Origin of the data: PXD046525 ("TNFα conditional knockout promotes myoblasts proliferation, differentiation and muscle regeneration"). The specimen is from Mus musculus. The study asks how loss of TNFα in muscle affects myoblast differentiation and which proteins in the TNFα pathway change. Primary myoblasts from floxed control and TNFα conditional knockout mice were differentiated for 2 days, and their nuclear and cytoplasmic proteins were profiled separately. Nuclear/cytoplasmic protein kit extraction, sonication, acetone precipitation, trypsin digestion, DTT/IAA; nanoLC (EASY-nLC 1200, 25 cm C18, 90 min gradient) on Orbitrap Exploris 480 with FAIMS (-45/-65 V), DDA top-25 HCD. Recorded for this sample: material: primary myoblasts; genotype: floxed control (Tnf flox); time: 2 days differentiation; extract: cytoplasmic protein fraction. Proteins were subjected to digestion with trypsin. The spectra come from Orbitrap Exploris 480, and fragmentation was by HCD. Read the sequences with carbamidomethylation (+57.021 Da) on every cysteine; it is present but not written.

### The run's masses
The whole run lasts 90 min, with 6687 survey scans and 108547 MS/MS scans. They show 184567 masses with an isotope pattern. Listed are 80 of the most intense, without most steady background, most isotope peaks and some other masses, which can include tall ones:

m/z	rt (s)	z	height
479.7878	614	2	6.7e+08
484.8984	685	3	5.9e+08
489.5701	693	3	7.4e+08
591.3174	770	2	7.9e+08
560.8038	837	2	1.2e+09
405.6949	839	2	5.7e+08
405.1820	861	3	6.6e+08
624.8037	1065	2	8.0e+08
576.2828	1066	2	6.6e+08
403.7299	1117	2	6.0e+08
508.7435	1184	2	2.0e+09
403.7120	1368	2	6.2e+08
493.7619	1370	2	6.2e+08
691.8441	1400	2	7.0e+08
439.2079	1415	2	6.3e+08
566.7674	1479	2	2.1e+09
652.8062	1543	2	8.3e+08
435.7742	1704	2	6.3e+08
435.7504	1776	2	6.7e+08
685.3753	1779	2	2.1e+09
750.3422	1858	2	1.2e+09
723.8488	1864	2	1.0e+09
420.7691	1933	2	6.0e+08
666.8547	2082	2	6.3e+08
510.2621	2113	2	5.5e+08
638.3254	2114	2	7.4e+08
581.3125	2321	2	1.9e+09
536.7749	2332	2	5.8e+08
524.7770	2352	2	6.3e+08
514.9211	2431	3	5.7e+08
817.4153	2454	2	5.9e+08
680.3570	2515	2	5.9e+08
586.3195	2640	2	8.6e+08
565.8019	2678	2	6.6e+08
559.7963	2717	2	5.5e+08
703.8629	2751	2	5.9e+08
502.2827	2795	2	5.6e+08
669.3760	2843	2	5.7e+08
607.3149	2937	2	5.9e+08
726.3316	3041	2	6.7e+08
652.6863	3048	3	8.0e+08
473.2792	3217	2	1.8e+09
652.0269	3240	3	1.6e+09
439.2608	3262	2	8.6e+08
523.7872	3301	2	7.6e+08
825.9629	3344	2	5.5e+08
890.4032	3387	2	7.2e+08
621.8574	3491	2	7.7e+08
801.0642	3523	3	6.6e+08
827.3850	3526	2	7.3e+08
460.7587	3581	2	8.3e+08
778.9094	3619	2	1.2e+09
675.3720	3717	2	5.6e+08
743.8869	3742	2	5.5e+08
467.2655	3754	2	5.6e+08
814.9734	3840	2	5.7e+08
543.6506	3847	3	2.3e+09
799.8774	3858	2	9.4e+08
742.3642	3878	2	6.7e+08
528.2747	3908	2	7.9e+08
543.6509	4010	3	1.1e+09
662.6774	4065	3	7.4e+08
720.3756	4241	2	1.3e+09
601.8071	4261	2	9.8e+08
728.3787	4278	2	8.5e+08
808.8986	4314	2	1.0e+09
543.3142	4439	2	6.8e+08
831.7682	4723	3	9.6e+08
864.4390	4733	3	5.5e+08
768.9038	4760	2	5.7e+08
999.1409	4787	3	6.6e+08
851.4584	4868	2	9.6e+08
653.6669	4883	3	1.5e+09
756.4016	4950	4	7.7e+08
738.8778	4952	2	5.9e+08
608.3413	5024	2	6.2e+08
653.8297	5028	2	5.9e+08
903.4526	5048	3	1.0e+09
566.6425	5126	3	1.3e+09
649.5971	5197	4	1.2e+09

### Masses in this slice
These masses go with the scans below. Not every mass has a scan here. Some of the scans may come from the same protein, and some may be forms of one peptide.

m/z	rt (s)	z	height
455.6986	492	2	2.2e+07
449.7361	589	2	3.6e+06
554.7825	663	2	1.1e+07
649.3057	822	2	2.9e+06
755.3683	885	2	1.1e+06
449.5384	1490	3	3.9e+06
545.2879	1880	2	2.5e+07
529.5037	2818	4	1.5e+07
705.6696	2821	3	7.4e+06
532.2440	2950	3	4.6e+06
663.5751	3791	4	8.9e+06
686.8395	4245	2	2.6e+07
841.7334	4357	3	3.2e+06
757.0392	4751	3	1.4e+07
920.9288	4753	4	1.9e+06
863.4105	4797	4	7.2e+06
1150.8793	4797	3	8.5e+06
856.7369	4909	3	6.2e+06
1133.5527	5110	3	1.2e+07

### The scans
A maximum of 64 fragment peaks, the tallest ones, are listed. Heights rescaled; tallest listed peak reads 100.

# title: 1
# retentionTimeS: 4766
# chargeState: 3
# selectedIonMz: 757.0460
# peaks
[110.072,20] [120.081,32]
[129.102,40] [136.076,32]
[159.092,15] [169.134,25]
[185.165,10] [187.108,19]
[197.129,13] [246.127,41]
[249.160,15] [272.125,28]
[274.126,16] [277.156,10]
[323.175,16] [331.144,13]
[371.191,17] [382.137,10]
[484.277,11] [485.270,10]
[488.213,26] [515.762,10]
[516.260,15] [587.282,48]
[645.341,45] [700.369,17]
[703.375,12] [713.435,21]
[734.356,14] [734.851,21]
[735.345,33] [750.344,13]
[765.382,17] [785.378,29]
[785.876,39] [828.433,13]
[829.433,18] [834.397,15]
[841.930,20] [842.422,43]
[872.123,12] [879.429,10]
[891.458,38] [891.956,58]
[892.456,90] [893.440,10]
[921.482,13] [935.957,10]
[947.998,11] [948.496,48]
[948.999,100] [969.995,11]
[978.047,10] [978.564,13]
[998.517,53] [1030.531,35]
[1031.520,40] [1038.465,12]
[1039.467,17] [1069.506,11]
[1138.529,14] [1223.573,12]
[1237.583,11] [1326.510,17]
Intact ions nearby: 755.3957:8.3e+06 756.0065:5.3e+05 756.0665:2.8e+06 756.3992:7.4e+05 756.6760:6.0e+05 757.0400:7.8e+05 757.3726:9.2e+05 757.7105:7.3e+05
Putative IDs:
* CLGPPSAHLLSEELDLEFNK, 0.90
From: Prolyl 3-hydroxylase 1 (P3h1, Q3V1T4)
Ions assigned: imm. H 110.07 | imm. F 120.08 | y(1)-18 129.10 | a(2) 246.13 | b(2) 274.13 | b(3) 331.14 | y(6) 765.38 | y(13)-17(2+) 785.38 | y(13)-17(2+)+i 785.88 | y(14)(2+) 829.43 | y(16)(2+) 921.48 | y(17)(2+) 970.00 | y(18)(2+) 998.52 | y(10) 1223.57

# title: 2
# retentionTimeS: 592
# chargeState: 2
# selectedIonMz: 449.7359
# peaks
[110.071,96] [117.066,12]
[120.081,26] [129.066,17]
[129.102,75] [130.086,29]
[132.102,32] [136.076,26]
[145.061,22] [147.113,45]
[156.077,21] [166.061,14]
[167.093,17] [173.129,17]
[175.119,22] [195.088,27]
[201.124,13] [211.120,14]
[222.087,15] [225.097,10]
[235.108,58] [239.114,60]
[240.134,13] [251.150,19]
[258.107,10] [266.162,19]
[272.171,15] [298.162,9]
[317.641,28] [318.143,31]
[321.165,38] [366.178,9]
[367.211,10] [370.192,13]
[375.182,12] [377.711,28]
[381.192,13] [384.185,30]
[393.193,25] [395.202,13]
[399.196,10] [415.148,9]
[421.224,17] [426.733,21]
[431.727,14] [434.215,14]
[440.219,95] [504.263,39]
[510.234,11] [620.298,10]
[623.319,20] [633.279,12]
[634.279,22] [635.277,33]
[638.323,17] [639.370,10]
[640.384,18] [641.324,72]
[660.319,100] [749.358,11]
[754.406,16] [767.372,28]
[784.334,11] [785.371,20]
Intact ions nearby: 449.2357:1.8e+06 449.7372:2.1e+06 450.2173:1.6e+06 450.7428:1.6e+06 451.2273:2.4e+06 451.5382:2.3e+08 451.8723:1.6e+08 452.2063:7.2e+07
Putative IDs:
* GSLHKDEL, 0.99
From: Prolyl 3-hydroxylase 1 (P3h1, Q3V1T4)
Ions assigned: imm. H 110.07 | a(2) 117.07 | y(1) 132.10 | b(2) 145.06 | b(3)-18 240.13 | y(5)(2+) 321.17 | a(4) 367.21 | b(7)-18(2+) 375.18 | y(6)(2+) 377.71 | b(7)(2+) 384.19 | b(4) 395.20 | y(7)(2+) 421.22 | y(4) 504.26 | y(5)-18 623.32 | b(6) 638.32 | y(5) 641.32 | b(7)-18 749.36 | y(6) 754.41 | b(7) 767.37

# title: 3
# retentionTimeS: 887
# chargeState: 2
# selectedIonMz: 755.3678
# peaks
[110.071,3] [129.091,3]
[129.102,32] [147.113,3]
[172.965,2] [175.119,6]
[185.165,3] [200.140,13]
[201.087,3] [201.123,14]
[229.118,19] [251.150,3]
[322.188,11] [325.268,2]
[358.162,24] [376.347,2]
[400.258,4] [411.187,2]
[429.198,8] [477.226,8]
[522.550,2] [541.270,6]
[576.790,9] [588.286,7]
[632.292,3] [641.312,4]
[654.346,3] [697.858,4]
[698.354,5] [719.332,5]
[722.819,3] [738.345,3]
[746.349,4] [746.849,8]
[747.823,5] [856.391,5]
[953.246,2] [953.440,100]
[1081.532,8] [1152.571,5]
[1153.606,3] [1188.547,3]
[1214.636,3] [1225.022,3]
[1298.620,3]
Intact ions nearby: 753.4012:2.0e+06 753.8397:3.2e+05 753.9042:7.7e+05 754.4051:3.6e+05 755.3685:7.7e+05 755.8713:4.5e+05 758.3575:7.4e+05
Putative IDs:
* DLEAKPHMHEFR, 0.99
From: Prolyl 3-hydroxylase 1 (P3h1, Q3V1T4)
Ions assigned: imm. H 110.07 | y(1) 175.12 | AK internal 200.14 | EA internal 201.09 | a(2) 201.12 | b(2) 229.12 | y(2) 322.19 | b(3) 358.16 | b(4)-18 411.19 | b(4) 429.20 | y(7)(2+) 477.23 | y(8)(2+) 541.27 | y(9)(2+) 576.79 | y(4) 588.29 | y(10)(2+) 641.31 | b(6) 654.35 | y(11)(2+) 697.86 | y(11)(2+)+i 698.35 | y(5) 719.33 | parent-18(2+) 746.35 | parent-17(2+) 746.85 | y(6) 856.39 | y(7) 953.44 | y(8) 1081.53 | y(9) 1152.57 | b(10) 1188.55

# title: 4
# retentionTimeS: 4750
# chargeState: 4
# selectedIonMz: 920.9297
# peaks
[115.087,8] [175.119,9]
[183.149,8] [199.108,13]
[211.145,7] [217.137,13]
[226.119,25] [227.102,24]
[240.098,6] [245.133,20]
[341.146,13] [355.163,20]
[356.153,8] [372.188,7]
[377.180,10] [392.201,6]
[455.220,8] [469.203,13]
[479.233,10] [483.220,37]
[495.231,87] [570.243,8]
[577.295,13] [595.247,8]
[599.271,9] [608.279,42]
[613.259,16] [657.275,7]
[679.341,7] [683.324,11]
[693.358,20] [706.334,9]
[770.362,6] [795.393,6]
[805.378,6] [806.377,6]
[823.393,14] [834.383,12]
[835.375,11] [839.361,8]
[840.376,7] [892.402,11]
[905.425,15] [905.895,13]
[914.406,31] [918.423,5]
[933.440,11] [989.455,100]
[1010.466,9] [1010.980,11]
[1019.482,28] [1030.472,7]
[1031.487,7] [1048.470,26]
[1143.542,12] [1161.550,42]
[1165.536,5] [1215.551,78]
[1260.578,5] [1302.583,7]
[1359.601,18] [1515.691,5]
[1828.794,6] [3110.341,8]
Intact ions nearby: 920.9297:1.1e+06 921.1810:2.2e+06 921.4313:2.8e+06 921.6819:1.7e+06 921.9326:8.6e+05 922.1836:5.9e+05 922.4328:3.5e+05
Putative IDs:
* MLFSPEEVDLPQEQPLPDQQGSPEPGEESLSDR, 0.99
From: Prolyl 3-hydroxylase 1 (P3h1, Q3V1T4)
Ions assigned: y(1) 175.12 | LP-28 internal 183.15 | PE-28 internal 199.11 | LP internal 211.15 | a(2) 217.14 | PQ internal 226.12 | PE internal 227.10 | b(2) 245.13 | PDQ internal 341.15 | PQE internal 355.16 | y(3) 377.18 | b(3) 392.20 | PDQQ internal 469.20 | b(4) 479.23 | PQEQ internal 483.22 | y(9)(2+) 495.23 | PEEVD internal 570.24 | y(5) 577.30 | y(11)-18(2+) 599.27 | y(11)(2+) 608.28 | PDQQGS internal 613.26 | PLPDQQ internal 679.34 | PEEVDL internal 683.32 | PQEQPL internal 693.36 | y(6) 706.33 | y(7) 835.38 | y(8) 892.40 | y(17)-17(2+) 905.90 | y(17)(2+) 914.41 | b(8) 933.44 | y(9) 989.46 | y(19)-18(2+) 1010.47 | y(19)(2+) 1019.48 | b(9) 1048.47 | b(10)-18 1143.54 | b(10) 1161.55 | y(11) 1215.55 | y(23)(2+) 1260.58 | y(12) 1302.58 | y(13) 1359.60

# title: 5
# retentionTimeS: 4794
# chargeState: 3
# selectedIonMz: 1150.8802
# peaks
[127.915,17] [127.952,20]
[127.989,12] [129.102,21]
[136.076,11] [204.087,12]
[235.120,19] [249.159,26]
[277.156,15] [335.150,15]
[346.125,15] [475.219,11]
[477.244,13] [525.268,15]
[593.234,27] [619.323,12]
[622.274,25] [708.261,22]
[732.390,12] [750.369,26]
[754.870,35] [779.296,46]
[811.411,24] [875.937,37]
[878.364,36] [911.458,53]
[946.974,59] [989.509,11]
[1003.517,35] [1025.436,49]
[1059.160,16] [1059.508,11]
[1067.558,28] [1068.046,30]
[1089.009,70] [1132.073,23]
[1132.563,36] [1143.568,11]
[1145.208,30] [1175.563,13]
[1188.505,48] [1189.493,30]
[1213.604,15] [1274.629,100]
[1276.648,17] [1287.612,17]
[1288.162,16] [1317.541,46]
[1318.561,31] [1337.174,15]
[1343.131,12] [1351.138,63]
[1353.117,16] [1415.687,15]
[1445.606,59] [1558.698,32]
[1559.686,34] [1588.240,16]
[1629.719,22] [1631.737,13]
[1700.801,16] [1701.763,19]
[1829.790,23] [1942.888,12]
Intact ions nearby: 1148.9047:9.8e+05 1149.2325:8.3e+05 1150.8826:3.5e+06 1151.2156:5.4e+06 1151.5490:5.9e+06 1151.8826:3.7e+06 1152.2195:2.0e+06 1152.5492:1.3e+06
Putative IDs:
* LYSEEKPQEAVPHLEAALQEYFVADEECR, 0.99
From: Prolyl 3-hydroxylase 1 (P3h1, Q3V1T4)
Ions assigned: imm. Y 136.08 | PH internal 235.12 | a(2) 249.16 | b(2) 277.16 | y(2) 335.15 | y(5)-17(2+) 346.13 | b(4)-18 475.22 | PHLE internal 477.24 | PQEAV internal 525.27 | y(4) 593.23 | PHLEAA internal 619.32 | b(5) 622.27 | y(5) 708.26 | b(6) 750.37 | b(13)(2+) 754.87 | y(6) 779.30 | b(14)(2+) 811.41 | b(15)(2+) 875.94 | y(7) 878.36 | b(16)(2+) 911.46 | b(17)(2+) 946.97 | b(18)(2+) 1003.52 | y(8) 1025.44 | b(19)(2+) 1067.56 | y(18)(2+) 1089.01 | b(20)(2+) 1132.07 | parent-17(3+) 1145.21 | b(10) 1175.56 | y(9) 1188.51 | b(21)(2+) 1213.60 | b(11) 1274.63 | y(10) 1317.54 | y(23)(2+) 1351.14 | y(11) 1445.61 | y(12) 1558.70 | y(13) 1629.72 | y(15) 1829.79 | y(16) 1942.89

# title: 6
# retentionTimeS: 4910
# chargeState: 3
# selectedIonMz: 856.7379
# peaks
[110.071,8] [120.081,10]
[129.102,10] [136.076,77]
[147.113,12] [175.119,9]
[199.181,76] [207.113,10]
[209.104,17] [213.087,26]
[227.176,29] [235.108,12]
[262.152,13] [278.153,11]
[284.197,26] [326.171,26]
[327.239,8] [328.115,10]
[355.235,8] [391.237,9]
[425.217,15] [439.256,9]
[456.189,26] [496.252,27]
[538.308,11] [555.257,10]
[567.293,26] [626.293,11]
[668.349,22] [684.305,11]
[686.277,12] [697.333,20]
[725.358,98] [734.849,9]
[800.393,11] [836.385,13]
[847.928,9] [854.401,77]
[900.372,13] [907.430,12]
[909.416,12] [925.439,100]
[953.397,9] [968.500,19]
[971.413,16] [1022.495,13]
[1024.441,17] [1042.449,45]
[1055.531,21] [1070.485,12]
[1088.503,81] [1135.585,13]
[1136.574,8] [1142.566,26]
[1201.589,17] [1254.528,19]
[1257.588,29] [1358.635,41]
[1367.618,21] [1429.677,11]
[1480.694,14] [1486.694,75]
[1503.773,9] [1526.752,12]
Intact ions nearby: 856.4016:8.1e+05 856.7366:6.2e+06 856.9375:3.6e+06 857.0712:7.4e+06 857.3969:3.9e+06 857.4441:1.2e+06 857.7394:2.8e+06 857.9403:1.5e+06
Putative IDs:
* ESEPGWDVAAPDLLYAEGTAAYSR, 0.99
From: Prolyl 3-hydroxylase 1 (P3h1, Q3V1T4)
Ions assigned: imm. Y 136.08 | y(1) 175.12 | LL-28 internal 199.18 | YA-28 internal 207.11 | PD internal 213.09 | LL internal 227.18 | YA internal 235.11 | y(2) 262.15 | PDL internal 326.17 | b(3)-18 328.12 | y(3) 425.22 | PDLL internal 439.26 | PGWD internal 456.19 | y(4) 496.25 | PGWDV internal 555.26 | y(5) 567.29 | PGWDVA internal 626.29 | b(6) 686.28 | y(7) 725.36 | y(8)-18 836.39 | y(8) 854.40 | b(8) 900.37 | y(9)-18 907.43 | y(9) 925.44 | b(9)-18 953.40 | b(9) 971.41 | b(10)-18 1024.44 | b(10) 1042.45 | y(10)-18 1070.49 | y(10) 1088.50 | y(11) 1201.59 | b(12) 1254.53 | b(13) 1367.62 | b(14) 1480.69 | y(14) 1526.75

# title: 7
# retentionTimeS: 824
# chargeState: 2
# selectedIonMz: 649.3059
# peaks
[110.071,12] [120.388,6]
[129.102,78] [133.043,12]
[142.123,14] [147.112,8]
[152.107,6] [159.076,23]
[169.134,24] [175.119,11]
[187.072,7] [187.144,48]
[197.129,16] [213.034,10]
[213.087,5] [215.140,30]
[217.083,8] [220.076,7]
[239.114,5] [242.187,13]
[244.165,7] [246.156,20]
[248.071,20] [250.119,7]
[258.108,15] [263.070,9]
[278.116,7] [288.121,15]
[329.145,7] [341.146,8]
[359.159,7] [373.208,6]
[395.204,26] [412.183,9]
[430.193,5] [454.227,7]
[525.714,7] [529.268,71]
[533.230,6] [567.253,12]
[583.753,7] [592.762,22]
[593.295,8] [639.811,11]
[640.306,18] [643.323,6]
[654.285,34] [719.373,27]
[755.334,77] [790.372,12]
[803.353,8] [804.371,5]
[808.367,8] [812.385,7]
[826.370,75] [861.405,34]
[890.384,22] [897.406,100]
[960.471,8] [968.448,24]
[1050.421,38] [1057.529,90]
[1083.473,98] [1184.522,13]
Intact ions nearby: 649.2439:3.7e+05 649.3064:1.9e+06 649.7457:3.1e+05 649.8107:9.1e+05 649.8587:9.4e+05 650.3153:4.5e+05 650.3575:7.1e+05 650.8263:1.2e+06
Putative IDs:
* LTN[Deamidated]AAATSGDGYR, 0.99
From: Prolyl 3-hydroxylase 1 (P3h1, Q3V1T4)
Ions assigned: N[Deamidated]A-28 internal 159.08 | y(1) 175.12 | N[Deamidated]A internal 187.07 | a(2) 187.14 | b(2)-18 197.13 | b(2) 215.14 | TN[Deamidated] internal 217.08 | N[Deamidated]AA internal 258.11 | TN[Deamidated]A internal 288.12 | N[Deamidated]AAA internal 329.15 | TN[Deamidated]AA internal 359.16 | y(3) 395.20 | b(5)-18 454.23 | y(11)-18(2+) 533.23 | y(5) 567.25 | y(12)-18(2+) 583.75 | y(12)(2+) 592.76 | parent-18(2+) 640.31 | y(6) 654.29 | y(7) 755.33 | y(8)-18 808.37 | y(8) 826.37 | y(9) 897.41 | y(10) 968.45 | y(11) 1083.47 | y(12) 1184.52

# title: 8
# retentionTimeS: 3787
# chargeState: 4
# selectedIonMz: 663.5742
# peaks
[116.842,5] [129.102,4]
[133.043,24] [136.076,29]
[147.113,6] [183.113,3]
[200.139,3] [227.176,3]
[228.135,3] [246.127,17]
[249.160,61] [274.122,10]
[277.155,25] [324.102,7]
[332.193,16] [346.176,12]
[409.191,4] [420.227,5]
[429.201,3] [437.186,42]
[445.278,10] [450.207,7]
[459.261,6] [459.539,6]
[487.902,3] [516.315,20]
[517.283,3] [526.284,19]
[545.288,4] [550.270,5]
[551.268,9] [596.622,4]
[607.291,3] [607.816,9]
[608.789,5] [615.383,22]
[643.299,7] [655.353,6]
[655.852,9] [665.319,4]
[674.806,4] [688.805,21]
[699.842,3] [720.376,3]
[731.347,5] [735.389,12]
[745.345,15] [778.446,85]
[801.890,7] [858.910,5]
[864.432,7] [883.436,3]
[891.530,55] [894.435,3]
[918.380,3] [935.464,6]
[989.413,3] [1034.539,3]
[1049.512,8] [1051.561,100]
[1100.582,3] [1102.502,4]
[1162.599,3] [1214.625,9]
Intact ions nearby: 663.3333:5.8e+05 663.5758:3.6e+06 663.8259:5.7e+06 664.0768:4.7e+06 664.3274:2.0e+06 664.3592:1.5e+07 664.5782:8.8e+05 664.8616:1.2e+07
Putative IDs:
* KDSSHPVHVDNCILNAEALMCIK, 0.90
From: Prolyl 3-hydroxylase 1 (P3h1, Q3V1T4)
Ions assigned: y(1)-18 129.10 | imm. C(cam) 133.04 | y(1) 147.11 | y(3) 420.23 | b(12)(3+) 459.54 | y(4) 551.27 | b(16)(3+) 596.62 | b(11)(2+) 608.79 | b(12)(2+) 688.81 | y(6) 735.39 | b(13)(2+) 745.35 | b(14)(2+) 801.89 | b(15)(2+) 858.91 | y(7) 864.43 | b(16)(2+) 894.44 | y(8) 935.46 | y(9) 1049.51 | y(10) 1162.60
Likely also present: LYCIYVAIGQK/2 at m/z 664.36, with b(2) 277.16 | y(3) 332.19 | b(3) 437.19 | y(4) 445.28 | y(5) 516.32 | b(4) 550.27 | y(6) 615.38 | y(7) 778.45 | b(7) 883.44 | y(8) 891.53 | y(9) 1051.56 | y(10) 1214.63

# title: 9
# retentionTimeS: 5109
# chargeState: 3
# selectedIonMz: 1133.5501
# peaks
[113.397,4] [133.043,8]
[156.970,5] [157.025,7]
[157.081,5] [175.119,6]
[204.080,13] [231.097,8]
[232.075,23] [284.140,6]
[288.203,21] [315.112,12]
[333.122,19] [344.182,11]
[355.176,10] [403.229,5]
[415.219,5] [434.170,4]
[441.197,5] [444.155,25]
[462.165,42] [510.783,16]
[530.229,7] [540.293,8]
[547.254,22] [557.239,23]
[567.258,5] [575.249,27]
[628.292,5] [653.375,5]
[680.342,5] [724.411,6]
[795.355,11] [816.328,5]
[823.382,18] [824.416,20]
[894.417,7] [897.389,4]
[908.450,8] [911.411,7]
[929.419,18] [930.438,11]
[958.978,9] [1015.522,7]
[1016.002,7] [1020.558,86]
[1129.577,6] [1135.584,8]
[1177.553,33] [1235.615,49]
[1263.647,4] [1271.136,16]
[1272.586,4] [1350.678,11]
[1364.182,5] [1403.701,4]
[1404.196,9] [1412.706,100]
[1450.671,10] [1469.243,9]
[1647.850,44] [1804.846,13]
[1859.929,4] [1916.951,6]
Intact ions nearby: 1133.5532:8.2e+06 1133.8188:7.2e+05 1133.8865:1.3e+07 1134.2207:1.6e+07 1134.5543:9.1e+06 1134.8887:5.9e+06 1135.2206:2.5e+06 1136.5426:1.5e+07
Putative IDs:
* CATELPWAPDLDLGPDPSLSQDPGAAALHDLR, 0.99
From: Prolyl 3-hydroxylase 1 (P3h1, Q3V1T4)
Ions assigned: a(1) 133.04 | y(1) 175.12 | a(2) 204.08 | TE internal 231.10 | b(2) 232.08 | PW internal 284.14 | y(2) 288.20 | b(3)-18 315.11 | b(3) 333.12 | TEL internal 344.18 | PWA internal 355.18 | y(3) 403.23 | ATEL internal 415.22 | a(4) 434.17 | PDLD internal 441.20 | b(4)-18 444.16 | b(4) 462.17 | y(10)(2+) 510.78 | y(4) 540.29 | a(5) 547.25 | b(5)-18 557.24 | PWAPD internal 567.26 | b(5) 575.25 | PSLSQD internal 628.29 | y(5) 653.38 | PWAPDL internal 680.34 | y(6) 724.41 | b(8)-18 911.41 | b(8) 929.42 | y(19)(2+) 958.98 | y(20)(2+) 1015.52 | y(10) 1020.56 | y(22)(2+) 1129.58 | y(11) 1135.58 | y(24)(2+) 1235.62 | y(12) 1263.65 | y(25)(2+) 1271.14 | y(13) 1350.68 | y(26)(2+) 1364.18 | y(27)-18(2+) 1403.70 | y(27)-17(2+) 1404.20 | y(27)(2+) 1412.71 | y(28)(2+) 1469.24 | y(16) 1647.85 | y(18) 1859.93 | y(19) 1916.95

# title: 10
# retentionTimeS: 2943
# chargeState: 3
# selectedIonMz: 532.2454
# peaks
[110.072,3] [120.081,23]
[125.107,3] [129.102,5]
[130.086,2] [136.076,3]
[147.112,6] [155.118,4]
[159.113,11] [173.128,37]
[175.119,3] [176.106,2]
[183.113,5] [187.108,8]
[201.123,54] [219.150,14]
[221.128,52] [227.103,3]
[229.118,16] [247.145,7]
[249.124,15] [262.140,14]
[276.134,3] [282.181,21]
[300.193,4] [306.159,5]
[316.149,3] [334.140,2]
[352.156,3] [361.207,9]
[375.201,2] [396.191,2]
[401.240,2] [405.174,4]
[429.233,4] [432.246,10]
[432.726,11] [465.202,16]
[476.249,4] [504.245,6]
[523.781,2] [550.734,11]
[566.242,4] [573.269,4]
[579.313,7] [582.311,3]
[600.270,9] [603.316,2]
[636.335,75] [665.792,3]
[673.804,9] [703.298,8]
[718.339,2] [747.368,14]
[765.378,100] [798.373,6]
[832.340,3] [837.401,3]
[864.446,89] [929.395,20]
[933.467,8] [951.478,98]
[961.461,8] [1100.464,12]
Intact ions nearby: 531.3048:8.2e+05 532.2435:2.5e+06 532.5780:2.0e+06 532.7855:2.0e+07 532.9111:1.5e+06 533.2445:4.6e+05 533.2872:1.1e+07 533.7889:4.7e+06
Putative IDs:
* TFFVGNPEHMEMR, 0.99
From: Prolyl 3-hydroxylase 1 (P3h1, Q3V1T4)
Ions assigned: imm. H 110.07 | imm. F 120.08 | y(1) 175.12 | a(2) 221.13 | b(2) 249.12 | y(2) 306.16 | y(5)(2+) 352.16 | b(3) 396.19 | y(7)(2+) 465.20 | y(9)(2+) 550.73 | y(4) 566.24 | y(10)(2+) 600.27 | y(11)(2+) 673.80 | y(5) 703.30 | y(6) 832.34 | y(7) 929.40 | y(9) 1100.46

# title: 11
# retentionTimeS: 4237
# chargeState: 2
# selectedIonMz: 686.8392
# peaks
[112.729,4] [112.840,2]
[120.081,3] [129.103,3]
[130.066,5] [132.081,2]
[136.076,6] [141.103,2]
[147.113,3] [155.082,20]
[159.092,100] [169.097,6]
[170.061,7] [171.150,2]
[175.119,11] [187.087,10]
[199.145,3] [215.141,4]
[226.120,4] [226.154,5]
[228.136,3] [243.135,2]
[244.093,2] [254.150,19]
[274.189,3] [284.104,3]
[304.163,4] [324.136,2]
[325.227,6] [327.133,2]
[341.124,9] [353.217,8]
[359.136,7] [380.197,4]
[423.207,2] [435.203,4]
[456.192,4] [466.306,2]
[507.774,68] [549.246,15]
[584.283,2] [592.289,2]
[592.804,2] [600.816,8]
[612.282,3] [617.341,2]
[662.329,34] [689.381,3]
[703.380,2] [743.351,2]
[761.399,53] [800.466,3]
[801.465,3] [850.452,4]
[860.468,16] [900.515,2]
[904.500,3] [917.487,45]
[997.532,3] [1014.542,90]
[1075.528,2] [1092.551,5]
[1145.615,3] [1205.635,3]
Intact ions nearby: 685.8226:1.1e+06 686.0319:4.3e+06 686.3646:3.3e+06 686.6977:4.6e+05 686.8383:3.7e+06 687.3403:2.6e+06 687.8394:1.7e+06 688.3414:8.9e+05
Putative IDs:
* GDWPGVVLNMER, 0.99
From: Prolyl 3-hydroxylase 1 (P3h1, Q3V1T4)
Ions assigned: PG internal 155.08 | imm. W 159.09 | VV-28 internal 171.15 | y(1) 175.12 | VV internal 199.15 | LN internal 228.14 | PGV internal 254.15 | y(2) 304.16 | b(3)-18 341.12 | PGVV internal 353.22 | b(3) 359.14 | y(3) 435.20 | b(4) 456.19 | PGVVL internal 466.31 | y(9)(2+) 507.77 | y(4) 549.25 | a(6) 584.28 | y(10)(2+) 600.82 | b(6) 612.28 | y(5) 662.33 | y(6) 761.40 | y(7) 860.47 | y(8) 917.49 | y(9) 1014.54

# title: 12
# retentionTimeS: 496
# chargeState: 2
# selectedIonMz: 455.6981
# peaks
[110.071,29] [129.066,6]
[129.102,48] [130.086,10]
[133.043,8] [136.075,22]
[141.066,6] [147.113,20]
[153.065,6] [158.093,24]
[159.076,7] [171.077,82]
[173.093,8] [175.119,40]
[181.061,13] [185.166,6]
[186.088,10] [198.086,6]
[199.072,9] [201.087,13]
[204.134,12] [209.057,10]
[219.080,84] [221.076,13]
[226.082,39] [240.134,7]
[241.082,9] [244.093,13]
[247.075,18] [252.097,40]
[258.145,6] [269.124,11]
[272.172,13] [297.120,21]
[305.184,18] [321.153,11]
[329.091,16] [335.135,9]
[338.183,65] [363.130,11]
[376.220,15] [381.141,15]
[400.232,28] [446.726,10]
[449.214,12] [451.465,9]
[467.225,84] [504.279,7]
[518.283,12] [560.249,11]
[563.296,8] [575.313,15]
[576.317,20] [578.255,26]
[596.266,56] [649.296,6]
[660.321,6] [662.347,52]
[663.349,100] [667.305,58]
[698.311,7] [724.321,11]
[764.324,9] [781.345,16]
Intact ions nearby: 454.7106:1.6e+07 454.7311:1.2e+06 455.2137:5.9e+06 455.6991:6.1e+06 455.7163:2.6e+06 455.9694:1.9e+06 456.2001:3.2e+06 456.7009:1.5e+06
Putative IDs:
* ENAEEYR, 0.99
From: Prolyl 3-hydroxylase 1 (P3h1, Q3V1T4)
Ions assigned: imm. Y 136.08 | y(1)-17 158.09 | y(1) 175.12 | b(2)-18 226.08 | b(2) 244.09 | b(3)-18 297.12 | y(2)-17 321.15 | y(2) 338.18 | y(3)-18 449.21 | y(3) 467.23 | y(4)-18 578.26 | y(4) 596.27 | y(5)-18 649.30 | y(5) 667.31 | y(6)-17 764.32 | y(6) 781.35

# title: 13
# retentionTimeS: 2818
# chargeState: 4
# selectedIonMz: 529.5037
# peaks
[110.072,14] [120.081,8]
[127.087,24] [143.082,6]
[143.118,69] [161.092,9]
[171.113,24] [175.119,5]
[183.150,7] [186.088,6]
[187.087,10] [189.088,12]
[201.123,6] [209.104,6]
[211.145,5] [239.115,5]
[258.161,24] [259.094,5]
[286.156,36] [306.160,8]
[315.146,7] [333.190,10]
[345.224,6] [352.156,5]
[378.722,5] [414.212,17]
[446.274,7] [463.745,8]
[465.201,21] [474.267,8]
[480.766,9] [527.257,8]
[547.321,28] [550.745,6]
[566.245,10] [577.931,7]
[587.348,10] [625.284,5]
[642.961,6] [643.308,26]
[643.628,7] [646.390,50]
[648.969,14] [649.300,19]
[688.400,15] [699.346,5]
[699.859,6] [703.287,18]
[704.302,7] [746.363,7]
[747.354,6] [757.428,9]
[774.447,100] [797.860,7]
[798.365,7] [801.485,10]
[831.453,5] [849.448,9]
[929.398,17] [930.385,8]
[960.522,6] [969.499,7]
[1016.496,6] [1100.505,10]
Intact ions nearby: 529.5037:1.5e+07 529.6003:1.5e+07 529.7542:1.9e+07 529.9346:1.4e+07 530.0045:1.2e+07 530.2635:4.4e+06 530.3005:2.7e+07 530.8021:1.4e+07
Against scan 10, this peptide measures about 520.27 Da heavier. Recurring here: that scan's y(1), y(2), y(4), y(5)(2+), y(7) and y(7)(2+).
Putative IDs:
* AVAAAHTFFVGNPEHMEMR, 0.99
From: Prolyl 3-hydroxylase 1 (P3h1, Q3V1T4)
Ions assigned: imm. H 110.07 | imm. F 120.08 | a(2) 143.12 | b(2) 171.11 | y(1) 175.12 | y(2) 306.16 | y(5)(2+) 352.16 | y(7)(2+) 465.20 | y(4) 566.25 | y(14)(3+) 577.93 | y(16)(3+) 625.28 | y(17)(3+) 648.97 | y(17)(3+)+i 649.30 | y(13)(2+) 797.86 | y(13)(2+)+i 798.37 | y(7) 929.40

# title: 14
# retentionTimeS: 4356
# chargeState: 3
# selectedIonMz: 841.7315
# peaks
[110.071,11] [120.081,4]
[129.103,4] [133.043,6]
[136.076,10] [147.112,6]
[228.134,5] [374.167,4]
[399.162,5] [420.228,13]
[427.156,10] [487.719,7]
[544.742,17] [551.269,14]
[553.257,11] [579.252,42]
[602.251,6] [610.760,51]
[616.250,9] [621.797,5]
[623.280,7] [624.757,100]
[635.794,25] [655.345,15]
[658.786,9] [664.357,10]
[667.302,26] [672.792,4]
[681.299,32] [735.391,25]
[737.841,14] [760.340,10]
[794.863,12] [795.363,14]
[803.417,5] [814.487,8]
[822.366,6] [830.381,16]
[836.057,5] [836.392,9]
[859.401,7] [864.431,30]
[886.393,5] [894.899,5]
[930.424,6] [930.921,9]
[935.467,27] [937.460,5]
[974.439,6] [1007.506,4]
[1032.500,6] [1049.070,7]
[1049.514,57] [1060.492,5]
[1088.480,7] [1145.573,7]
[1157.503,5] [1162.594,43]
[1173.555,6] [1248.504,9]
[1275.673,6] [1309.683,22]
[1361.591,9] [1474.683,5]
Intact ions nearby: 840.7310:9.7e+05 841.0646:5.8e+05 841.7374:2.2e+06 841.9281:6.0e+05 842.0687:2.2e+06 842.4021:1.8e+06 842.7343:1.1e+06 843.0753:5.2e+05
Against scan 8, this peptide measures about 128.10 Da lighter. Recurring here: that scan's y(1), y(3), y(4), y(6), y(7), y(8), y(9) and y(10). Shifted by that mass, divided by the ion's charge: scan 8's b(11)(2+) to 544.74 (b(10)(2+) here), b(12)(2+) to 624.76 (b(11)(2+) here), b(13)(2+) to 681.30 (b(12)(2+) here), b(14)(2+) to 737.84 (b(13)(2+) here), b(15)(2+) to 794.86 (b(14)(2+) here).
Putative IDs:
* DSSHPVHVDNCILNAEALMCIK, 0.99
From: Prolyl 3-hydroxylase 1 (P3h1, Q3V1T4)
Ions assigned: imm. H 110.07 | y(1)-18 129.10 | imm. C(cam) 133.04 | y(1) 147.11 | LN internal 228.13 | a(4) 399.16 | y(3) 420.23 | b(4) 427.16 | b(9)(2+) 487.72 | b(10)(2+) 544.74 | y(4) 551.27 | b(11)-17(2+) 616.25 | b(6) 623.28 | b(11)(2+) 624.76 | y(5) 664.36 | b(12)-17(2+) 672.79 | b(12)(2+) 681.30 | y(6) 735.39 | b(13)(2+) 737.84 | b(7) 760.34 | b(14)(2+) 794.86 | b(14)(2+)+i 795.36 | b(15)(2+) 830.38 | parent-17(3+) 836.06 | parent-17(3+)+i 836.39 | b(8) 859.40 | y(7) 864.43 | b(16)-17(2+) 886.39 | b(16)(2+) 894.90 | b(17)(2+) 930.42 | b(17)(2+)+i 930.92 | y(8) 935.47 | b(9) 974.44 | y(9)-17 1032.50 | y(9) 1049.51 | b(10) 1088.48 | y(10)-17 1145.57 | y(10) 1162.59 | b(11) 1248.50 | y(11) 1275.67 | b(12) 1361.59 | b(13) 1474.68

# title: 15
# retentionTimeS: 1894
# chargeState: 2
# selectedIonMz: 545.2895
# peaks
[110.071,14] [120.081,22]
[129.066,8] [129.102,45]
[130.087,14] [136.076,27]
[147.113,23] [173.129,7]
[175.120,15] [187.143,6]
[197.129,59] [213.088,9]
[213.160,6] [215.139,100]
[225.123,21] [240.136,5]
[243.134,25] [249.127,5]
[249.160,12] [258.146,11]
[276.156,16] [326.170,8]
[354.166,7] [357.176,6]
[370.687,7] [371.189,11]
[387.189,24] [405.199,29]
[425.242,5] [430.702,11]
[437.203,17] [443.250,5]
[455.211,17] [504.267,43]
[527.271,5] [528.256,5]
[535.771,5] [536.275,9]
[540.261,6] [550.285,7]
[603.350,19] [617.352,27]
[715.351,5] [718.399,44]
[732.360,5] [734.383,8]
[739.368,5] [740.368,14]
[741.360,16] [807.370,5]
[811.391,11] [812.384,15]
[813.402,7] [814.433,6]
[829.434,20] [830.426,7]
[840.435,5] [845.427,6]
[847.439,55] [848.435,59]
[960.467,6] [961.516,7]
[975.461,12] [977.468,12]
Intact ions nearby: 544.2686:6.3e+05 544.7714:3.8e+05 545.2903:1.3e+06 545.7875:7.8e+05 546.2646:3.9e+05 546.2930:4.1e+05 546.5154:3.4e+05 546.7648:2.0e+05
Putative IDs:
* EIETLVEEK, 0.99
From: Prolyl 3-hydroxylase 1 (P3h1, Q3V1T4)
Ions assigned: y(1)-18 129.10 | y(1)-17 130.09 | y(1) 147.11 | LV internal 213.16 | a(2) 215.14 | b(2)-18 225.12 | b(2) 243.13 | y(2)-18 258.15 | y(2) 276.16 | b(3)-18 354.17 | y(3)-18 387.19 | y(3) 405.20 | ETLV internal 443.25 | b(4)-18 455.21 | y(4) 504.27 | y(5) 617.35 | y(6) 718.40 | y(7)-18 829.43 | y(7) 847.44 | y(7)+i 848.44

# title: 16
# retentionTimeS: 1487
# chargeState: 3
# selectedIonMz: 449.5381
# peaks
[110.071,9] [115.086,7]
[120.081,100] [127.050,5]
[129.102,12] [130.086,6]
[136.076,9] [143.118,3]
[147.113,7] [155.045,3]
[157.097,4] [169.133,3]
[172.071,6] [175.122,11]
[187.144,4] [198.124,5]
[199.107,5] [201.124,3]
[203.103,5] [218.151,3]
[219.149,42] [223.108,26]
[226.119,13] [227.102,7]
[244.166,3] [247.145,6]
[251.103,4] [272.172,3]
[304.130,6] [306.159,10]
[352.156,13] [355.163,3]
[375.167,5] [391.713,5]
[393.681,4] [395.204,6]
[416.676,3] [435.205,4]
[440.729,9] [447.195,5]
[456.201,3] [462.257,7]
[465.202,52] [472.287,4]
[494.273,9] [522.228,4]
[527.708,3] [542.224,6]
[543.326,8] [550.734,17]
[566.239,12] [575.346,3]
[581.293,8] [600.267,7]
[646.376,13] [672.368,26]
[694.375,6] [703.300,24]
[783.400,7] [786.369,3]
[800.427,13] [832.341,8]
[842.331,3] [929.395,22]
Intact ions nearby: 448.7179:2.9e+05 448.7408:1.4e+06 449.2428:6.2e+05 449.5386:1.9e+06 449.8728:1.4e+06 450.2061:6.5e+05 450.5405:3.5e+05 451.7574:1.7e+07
Relative to scan 10, the neutral mass is about 248.12 Da lighter. Shared peaks include scan 10's y(4), y(5), y(5)(2+), y(6), y(7), y(7)(2+), y(9)(2+) and y(10)(2+).
Putative IDs:
* FVGNPEHMEMR, 0.99
From: Prolyl 3-hydroxylase 1 (P3h1, Q3V1T4)
Ions assigned: imm. H 110.07 | imm. F 120.08 | VG-28 internal 129.10 | VG internal 157.10 | GN internal 172.07 | y(1) 175.12 | PE-28 internal 199.11 | a(2) 219.15 | PE internal 227.10 | b(2) 247.15 | y(2) 306.16 | y(5)(2+) 352.16 | y(6)(2+) 416.68 | y(3) 435.21 | y(7)-18(2+) 456.20 | y(7)(2+) 465.20 | y(8)(2+) 522.23 | y(9)-17(2+) 542.22 | y(9)(2+) 550.73 | y(4) 566.24 | y(10)(2+) 600.27 | y(5) 703.30 | y(6) 832.34 | y(7) 929.40

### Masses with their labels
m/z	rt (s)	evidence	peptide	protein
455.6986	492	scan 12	ENAEEYR	P3h1
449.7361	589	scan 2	GSLHKDEL	P3h1
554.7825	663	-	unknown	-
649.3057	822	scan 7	LTN[Deamidated]AAATSGDGYR	P3h1
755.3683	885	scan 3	DLEAKPHMHEFR	P3h1
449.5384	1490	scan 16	FVGNPEHMEMR	P3h1
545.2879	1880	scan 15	EIETLVEEK	P3h1
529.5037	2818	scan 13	AVAAAHTFFVGNPEHMEMR	P3h1
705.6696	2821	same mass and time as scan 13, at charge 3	AVAAAHTFFVGNPEHMEMR	P3h1
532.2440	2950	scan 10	TFFVGNPEHMEMR	P3h1
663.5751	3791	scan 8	KDSSHPVHVDNCILNAEALMCIK	P3h1
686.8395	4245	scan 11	GDWPGVVLNMER	P3h1
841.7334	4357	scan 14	DSSHPVHVDNCILNAEALMCIK	P3h1
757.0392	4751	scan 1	CLGPPSAHLLSEELDLEFNK	P3h1
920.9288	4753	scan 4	MLFSPEEVDLPQEQPLPDQQGSPEPGEESLSDR	P3h1
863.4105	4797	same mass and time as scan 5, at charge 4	LYSEEKPQEAVPHLEAALQEYFVADEECR	P3h1
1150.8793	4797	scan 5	LYSEEKPQEAVPHLEAALQEYFVADEECR	P3h1
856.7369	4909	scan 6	ESEPGWDVAAPDLLYAEGTAAYSR	P3h1
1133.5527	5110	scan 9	CATELPWAPDLDLGPDPSLSQDPGAAALHDLR	P3h1

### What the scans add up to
- Scans 1, 2, 3, 4, 5, 6, 7, 8, 9, 10, 11, 12, 13, 14, 15 and 16: 16 peptides of Prolyl 3-hydroxylase 1 (P3h1, Q3V1T4). These scans cover residues 26-61, 80-111, 126-145, 165-183, 202-213, 218-246, 363-369, 430-438, 492-504, 583-605 and 699-739 of its 739 residues.